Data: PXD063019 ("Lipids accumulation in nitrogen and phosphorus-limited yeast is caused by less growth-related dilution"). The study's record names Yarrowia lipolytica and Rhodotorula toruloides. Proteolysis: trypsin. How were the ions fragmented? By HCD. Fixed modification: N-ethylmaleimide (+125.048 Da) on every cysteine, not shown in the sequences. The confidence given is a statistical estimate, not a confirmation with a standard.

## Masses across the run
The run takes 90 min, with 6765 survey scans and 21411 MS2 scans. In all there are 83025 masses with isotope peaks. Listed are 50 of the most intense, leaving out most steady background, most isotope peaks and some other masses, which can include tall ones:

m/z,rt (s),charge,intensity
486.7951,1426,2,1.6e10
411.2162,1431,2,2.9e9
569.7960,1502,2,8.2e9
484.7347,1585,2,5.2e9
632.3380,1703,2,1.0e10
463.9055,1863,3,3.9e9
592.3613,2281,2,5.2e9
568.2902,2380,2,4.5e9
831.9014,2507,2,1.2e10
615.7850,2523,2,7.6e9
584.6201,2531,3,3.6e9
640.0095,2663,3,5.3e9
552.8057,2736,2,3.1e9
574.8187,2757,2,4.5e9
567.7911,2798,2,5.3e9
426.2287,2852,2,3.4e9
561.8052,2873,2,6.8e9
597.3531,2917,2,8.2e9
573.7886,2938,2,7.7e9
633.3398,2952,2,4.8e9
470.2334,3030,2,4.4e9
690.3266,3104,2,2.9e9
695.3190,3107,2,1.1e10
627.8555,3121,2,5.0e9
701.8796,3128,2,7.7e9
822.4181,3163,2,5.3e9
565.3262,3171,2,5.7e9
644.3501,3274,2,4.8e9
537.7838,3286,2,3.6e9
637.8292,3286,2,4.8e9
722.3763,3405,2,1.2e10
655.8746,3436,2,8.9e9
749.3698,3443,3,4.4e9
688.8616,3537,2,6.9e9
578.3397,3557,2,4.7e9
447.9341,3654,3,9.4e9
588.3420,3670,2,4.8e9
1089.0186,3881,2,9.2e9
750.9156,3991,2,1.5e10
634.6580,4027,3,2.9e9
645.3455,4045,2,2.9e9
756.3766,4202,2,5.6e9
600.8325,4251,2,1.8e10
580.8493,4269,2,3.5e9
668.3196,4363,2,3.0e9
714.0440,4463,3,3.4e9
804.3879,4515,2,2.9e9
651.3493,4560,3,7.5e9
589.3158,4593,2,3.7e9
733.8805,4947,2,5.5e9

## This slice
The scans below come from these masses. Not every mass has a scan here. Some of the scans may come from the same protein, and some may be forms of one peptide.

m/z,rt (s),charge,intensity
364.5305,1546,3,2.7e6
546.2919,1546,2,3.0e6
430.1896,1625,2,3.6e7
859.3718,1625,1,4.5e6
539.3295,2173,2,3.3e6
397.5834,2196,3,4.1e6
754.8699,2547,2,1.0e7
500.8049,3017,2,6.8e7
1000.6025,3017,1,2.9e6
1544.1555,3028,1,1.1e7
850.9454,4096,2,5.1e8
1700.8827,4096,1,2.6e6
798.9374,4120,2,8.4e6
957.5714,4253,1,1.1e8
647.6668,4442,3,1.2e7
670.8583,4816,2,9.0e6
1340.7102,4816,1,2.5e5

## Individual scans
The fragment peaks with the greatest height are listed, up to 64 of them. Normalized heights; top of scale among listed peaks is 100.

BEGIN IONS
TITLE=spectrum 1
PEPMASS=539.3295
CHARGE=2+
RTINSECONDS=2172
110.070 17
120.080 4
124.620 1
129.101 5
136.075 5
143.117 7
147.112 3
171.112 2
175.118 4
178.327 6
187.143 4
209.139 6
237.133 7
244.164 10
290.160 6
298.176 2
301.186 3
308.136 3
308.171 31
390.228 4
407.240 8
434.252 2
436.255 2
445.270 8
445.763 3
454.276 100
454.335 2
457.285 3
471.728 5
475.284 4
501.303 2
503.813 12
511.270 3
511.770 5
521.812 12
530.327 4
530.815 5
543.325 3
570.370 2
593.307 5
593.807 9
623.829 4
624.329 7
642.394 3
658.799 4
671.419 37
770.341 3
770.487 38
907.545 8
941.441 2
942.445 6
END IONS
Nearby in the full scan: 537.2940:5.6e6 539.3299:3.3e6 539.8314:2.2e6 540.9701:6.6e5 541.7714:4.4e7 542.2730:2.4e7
Interpreted peaks:
147.112	y1 +K
244.164	y2 +P
301.186	y3 +G
457.285	y4 +R
570.370	y5 +I
671.419	y6 +T
770.487	y7 +V
907.545	y8 +H
454.276	y8++
503.813	y9++ +V
171.112	b2 +AV
308.171	b3 +H
407.240	b4 +V
129.101	y1-H2O
445.270	y8-H2O++
445.763	y8-NH3++
290.160	b3-H2O
143.117	a2
530.327	precursor-H2O++
530.815	precursor-NH3++
209.139	VH-CO internal
237.133	VH internal
110.070	H immonium
Sequence: AVHVTIRGPK (prob. 99%)

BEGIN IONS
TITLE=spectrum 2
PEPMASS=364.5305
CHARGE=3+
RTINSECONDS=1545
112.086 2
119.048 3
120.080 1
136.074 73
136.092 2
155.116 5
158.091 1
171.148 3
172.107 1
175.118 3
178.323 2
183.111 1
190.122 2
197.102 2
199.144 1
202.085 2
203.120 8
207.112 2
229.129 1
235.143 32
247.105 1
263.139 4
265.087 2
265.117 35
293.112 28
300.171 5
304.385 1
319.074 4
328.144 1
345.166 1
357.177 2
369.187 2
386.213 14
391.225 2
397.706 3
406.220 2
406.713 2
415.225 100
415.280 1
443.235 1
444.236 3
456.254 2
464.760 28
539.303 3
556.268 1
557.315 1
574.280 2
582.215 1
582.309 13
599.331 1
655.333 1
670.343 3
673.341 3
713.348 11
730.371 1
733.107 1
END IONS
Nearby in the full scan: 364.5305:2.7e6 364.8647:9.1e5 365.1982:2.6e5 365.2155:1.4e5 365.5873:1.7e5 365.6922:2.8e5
Interpreted peaks:
175.118	y1 +R
386.213	y4 +PGG
599.331	y6 +GR
300.171	y6++
730.371	y7 +M
415.225	y8++ +V
464.760	y9++ +V
263.139	b2 +YV
158.091	y1-NH3
369.187	y4-NH3
582.309	y6-NH3
713.348	y7-NH3
357.177	y7-NH3++
406.713	y8-NH3++
235.143	a2
171.148	VV-CO internal
199.144	VV internal
345.166	MGR internal
444.236	VMGR internal
112.086	R-NH3 immonium
136.074	Y immonium
Sequence: YVVMGRPGGR (prob. 99%)

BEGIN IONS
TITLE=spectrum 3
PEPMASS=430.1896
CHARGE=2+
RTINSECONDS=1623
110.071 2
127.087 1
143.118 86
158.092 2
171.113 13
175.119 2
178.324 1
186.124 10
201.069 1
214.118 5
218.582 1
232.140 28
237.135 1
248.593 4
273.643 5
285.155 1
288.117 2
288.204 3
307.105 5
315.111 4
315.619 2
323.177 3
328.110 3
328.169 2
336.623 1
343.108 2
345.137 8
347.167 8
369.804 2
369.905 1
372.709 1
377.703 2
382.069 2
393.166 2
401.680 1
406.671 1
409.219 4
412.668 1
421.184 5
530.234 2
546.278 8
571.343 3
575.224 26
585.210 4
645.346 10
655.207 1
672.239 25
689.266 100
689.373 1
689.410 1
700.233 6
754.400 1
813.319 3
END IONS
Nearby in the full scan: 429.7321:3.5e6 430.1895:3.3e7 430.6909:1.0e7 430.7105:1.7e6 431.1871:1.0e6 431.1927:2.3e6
Interpreted peaks:
175.119	y1 +R
232.140	y2 +G
347.167	y3 +D
575.224	y4 +C
288.117	y4++
689.266	y5 +N
345.137	y5++
401.680	y6++ +L
171.113	b2 +GL
285.155	b3 +N
158.092	y1-NH3
672.239	y5-NH3
336.623	y5-NH3++
393.166	y6-NH3++
143.118	a2
421.184	precursor-H2O++
315.111	NC-CO internal
343.108	NC internal
Sequence: GLNCDGR (prob. 99%)

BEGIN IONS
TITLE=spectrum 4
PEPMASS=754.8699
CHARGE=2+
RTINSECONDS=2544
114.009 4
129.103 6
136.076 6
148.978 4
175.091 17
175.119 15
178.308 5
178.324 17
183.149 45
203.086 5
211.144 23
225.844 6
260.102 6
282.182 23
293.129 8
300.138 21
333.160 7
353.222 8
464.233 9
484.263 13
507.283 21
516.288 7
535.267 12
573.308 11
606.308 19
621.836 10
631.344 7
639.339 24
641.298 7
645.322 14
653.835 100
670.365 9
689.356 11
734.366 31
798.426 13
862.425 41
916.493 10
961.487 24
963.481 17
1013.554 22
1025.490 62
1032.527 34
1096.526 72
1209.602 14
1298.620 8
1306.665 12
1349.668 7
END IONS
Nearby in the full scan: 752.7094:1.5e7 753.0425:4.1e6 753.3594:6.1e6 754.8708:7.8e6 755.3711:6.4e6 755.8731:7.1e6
Interpreted peaks:
175.119	y1 +R
464.233	y4 +AM(ox)A
535.267	y5 +A
606.308	y6 +A
734.366	y7 +Q
862.425	y8 +Q
1025.490	y9 +Y
1096.526	y10 +A
1209.602	y11 +I
1306.665	y12 +P
653.835	y12++
689.356	y13++ +A
203.086	b2 +MA
300.138	b3 +P
484.263	b5 +IA
670.365	y7-CH4SO
798.426	y8-CH4SO
961.487	y9-CH4SO
1032.527	y10-CH4SO
621.836	y12-CH4SO++
645.322	y12-NH3++
175.091	a2
183.149	PI-CO internal
211.144	PI internal
282.182	API internal
353.222	APIA internal
573.308	PIAYQ internal
136.076	Y immonium
Sequence: MAPIAYQQAAAM(ox)AR (prob. 99%)

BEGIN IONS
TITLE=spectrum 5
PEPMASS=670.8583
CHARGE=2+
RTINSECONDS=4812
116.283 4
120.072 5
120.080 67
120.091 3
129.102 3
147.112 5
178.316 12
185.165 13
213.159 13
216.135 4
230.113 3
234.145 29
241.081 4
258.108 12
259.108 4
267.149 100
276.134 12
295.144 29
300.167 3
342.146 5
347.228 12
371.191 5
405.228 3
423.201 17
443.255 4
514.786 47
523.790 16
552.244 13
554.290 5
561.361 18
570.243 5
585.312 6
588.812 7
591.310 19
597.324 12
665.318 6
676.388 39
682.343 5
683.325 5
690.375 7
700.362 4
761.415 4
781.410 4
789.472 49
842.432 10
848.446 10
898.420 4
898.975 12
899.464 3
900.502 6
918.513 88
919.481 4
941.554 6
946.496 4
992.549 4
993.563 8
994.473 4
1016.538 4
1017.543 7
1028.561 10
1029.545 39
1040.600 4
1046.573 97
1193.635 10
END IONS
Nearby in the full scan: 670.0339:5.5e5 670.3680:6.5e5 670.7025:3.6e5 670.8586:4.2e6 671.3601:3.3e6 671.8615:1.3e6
Interpreted peaks:
147.112	y1 +K
234.145	y2 +S
347.228	y3 +I
561.361	y5 +TL
676.388	y6 +D
789.472	y7 +L
918.513	y8 +E
1046.573	y9 +Q
523.790	y9++
1193.635	y10 +F
597.324	y10++
295.144	b2 +FF
423.201	b3 +Q
552.244	b4 +E
129.102	y1-H2O
216.135	y2-H2O
900.502	y8-H2O
1028.561	y9-H2O
1029.545	y9-NH3
514.786	y9-H2O++
588.812	y10-NH3++
267.149	a2
230.113	QE-CO internal
258.108	QE internal
276.134	FQ internal
371.191	QEL internal
120.080	F immonium
Sequence: FFQELDTLISK (prob. 99%)

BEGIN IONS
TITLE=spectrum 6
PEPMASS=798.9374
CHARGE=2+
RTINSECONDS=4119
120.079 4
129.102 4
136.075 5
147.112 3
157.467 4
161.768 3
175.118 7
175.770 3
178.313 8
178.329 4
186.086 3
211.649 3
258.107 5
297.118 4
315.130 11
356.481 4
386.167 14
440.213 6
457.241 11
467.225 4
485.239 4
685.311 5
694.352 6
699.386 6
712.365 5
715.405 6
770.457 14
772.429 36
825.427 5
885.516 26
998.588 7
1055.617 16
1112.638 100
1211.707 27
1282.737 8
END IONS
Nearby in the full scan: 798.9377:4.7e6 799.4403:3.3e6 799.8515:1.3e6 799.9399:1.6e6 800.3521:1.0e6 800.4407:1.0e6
Interpreted peaks:
175.118	y1 +R
715.405	y6
772.429	y7 +G
885.516	y8 +I
998.588	y9 +L
1055.617	y10 +G
1112.638	y11 +G
1211.707	y12 +V
1282.737	y13 +A
186.086	b3 +AGG
315.130	b4 +E
386.167	b5 +A
485.239	b6 +V
712.365	b9 +GGL
297.118	b4-H2O
467.225	b6-H2O
694.352	b9-H2O
457.241	a6
258.107	EQ internal
Sequence: AGGEAVGGLIGAEQLVR (prob. 99%)

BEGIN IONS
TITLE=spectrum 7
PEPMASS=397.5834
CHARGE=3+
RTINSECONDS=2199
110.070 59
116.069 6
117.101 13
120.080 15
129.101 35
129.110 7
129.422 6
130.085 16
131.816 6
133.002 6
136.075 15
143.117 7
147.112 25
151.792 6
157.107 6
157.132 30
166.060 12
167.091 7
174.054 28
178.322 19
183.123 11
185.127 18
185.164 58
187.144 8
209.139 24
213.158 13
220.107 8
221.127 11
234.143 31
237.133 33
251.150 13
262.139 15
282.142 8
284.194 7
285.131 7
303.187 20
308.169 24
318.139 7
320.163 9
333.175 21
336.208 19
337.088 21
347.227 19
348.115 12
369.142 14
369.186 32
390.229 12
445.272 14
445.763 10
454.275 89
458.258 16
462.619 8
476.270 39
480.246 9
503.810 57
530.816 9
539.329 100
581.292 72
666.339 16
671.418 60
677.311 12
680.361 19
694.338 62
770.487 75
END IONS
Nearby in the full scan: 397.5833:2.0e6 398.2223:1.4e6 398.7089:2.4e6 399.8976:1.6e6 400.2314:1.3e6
Against scan 1, the neutral mass is about 113.08 Da heavier. The peaks in common include scan 1's y1, y6, y7, y8++ and y9++. Moved by the same mass: that scan's b2 to 284.194 (b3 here).
Interpreted peaks:
147.112	y1 +K
671.418	y6
336.208	y6++
770.487	y7 +V
454.275	y8++ +H
303.187	y8+++
503.810	y9++ +V
539.329	y10++ +A
185.127	b2 +IA
284.194	b3 +V
129.101	y1-H2O
130.085	y1-NH3
445.272	y8-H2O++
445.763	y8-NH3++
530.816	y10-NH3++
157.132	a2
209.139	VH-CO internal
237.133	VH internal
308.169	AVH internal
110.070	H immonium
Sequence: IAVHVTIRGPK (prob. 99%)

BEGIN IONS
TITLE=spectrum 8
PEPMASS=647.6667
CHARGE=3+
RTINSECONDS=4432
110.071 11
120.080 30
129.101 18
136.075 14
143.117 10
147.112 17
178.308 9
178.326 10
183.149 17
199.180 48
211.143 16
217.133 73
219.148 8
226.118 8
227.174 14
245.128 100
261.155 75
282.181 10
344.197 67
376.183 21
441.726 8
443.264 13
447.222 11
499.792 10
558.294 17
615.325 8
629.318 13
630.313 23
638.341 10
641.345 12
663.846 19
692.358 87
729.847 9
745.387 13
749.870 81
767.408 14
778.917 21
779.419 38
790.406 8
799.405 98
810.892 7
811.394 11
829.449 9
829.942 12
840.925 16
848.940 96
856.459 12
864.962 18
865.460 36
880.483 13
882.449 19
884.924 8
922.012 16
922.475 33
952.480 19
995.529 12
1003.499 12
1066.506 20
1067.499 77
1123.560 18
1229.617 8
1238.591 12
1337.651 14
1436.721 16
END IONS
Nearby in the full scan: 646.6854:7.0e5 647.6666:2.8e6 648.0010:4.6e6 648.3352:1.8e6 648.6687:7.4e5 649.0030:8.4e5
Interpreted peaks:
147.112	y1 +K
261.155	y2 +N
376.183	y3 +D
447.222	y4 +A
745.387	y7 +NAL
882.449	y8 +H
441.726	y8++
995.529	y9 +I
1229.617	y11 +SF
663.846	y12++ +P
692.358	y13++ +G
749.870	y14++ +D
848.940	y16++ +VV
922.475	y17++ +F
245.128	b2 +PF
344.197	b3 +V
443.264	b4 +V
558.294	b5 +D
615.325	b6 +G
799.405	b8 +PS
840.925	b16++
129.101	y1-H2O
790.406	y15-H2O++
217.133	a2
110.071	H immonium
120.080	F immonium
Sequence: PFVVDGPSFIHNALADNK (prob. 99%)

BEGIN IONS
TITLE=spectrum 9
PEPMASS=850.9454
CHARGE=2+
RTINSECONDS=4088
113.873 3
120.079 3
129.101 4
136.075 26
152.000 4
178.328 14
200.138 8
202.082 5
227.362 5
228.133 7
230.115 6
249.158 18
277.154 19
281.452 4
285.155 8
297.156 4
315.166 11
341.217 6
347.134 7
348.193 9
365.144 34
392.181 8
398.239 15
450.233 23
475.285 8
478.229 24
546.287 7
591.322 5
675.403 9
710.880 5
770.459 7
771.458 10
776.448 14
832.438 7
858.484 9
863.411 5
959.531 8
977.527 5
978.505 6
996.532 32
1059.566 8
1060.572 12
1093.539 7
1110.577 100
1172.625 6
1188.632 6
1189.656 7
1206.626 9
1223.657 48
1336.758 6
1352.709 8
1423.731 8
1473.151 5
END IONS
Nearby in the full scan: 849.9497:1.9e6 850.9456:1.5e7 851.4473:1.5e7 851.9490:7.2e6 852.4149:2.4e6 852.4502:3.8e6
Interpreted peaks:
475.285	y4
675.403	y6 +SL
776.448	y7 +T
996.532	y9 +GY
1110.577	y10 +N
1223.657	y11 +I
365.144	b3 +YSN
478.229	b4 +L
129.101	y1-H2O
1093.539	y10-NH3
1206.626	y11-NH3
347.134	b3-H2O
450.233	a4
200.138	NL-CO internal
202.082	SN internal
228.133	NL internal
285.155	ING internal
297.156	SNL-H2O internal
315.166	SNL internal
341.217	NLI internal
398.239	LING internal
136.075	Y immonium
Sequence: YSNLINGYTSLNLTK (prob. 99%)

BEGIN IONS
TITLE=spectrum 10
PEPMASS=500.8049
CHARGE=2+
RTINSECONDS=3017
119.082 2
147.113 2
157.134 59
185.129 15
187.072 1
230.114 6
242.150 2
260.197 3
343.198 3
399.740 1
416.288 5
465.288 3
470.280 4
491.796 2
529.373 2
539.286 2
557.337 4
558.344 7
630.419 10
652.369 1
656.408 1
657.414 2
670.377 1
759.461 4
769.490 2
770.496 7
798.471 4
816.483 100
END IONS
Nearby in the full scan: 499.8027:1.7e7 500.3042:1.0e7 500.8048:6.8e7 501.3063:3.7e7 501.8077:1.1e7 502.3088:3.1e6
Interpreted peaks:
147.113	y1 +K
260.197	y2 +I
416.288	y4 +GV
529.373	y5 +I
630.419	y6 +T
759.461	y7 +E
816.483	y8 +G
465.288	y9++ +I
185.129	b2 +AI
242.150	b3 +G
798.471	y8-H2O
399.740	y8-H2O++
157.134	a2
187.072	GE internal
Sequence: AIGETIGVIK (prob. 99%)

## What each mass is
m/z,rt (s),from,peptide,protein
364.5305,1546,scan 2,YVVMGRPGGR,Ribosomal protein L5 domain-containing protein (A0A2T0A4C1)
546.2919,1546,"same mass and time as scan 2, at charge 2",YVVMGRPGGR,Ribosomal protein L5 domain-containing protein (A0A2T0A4C1)
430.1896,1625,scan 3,GLNCDGR,Adenylosuccinate synthetase (A0A2T0AFH0)
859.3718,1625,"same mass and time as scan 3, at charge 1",GLNCDGR,Adenylosuccinate synthetase (A0A2T0AFH0)
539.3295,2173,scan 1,AVHVTIRGPK,Ribosomal protein L5 domain-containing protein (A0A2T0A4C1)
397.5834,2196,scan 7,IAVHVTIRGPK,Ribosomal protein L5 domain-containing protein (A0A2T0A4C1)
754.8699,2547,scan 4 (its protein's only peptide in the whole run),MAPIAYQQAAAM(ox)AR,Ras-related C3 botulinum toxin substrate 3 (A0A511KDI6) (rests on one peptide)
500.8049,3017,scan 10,AIGETIGVIK,Adenylosuccinate synthetase (A0A2T0AFH0)
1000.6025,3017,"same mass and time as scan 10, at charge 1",AIGETIGVIK,Adenylosuccinate synthetase (A0A2T0AFH0)
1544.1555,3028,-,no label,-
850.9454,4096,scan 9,YSNLINGYTSLNLTK,Adenylosuccinate synthetase (A0A2T0AFH0)
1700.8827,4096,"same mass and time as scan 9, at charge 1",YSNLINGYTSLNLTK,Adenylosuccinate synthetase (A0A2T0AFH0)
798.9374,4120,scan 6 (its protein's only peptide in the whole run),AGGEAVGGLIGAEQLVR,RNA polymerase II assembly factor Rtp1 C-terminal domain-containing protein (A0A2T0A235) (rests on one peptide)
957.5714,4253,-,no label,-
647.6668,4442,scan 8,PFVVDGPSFIHNALADNK,Adenylosuccinate synthetase (A0A2T0AFH0) (or a close relative)
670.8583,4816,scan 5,FFQELDTLISK,Adenylosuccinate synthetase (A0A2T0AFH0)
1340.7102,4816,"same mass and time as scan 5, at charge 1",FFQELDTLISK,Adenylosuccinate synthetase (A0A2T0AFH0)

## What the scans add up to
- Scans 1, 2 and 7: 3 peptides of Ribosomal protein L5 domain-containing protein (AAT19DRAFT_16754, A0A2T0A4C1). These scans cover residues 68-78 and 131-140 of its 177 residues.
- Scans 3, 5, 8, 9 and 10: 5 peptides of Adenylosuccinate synthetase (AAT19DRAFT_12170, A0A2T0AFH0). These scans cover residues 90-107, 206-223, 265-274 and 324-338 of its 435 residues. 1 of the peptides could also come from a close relative.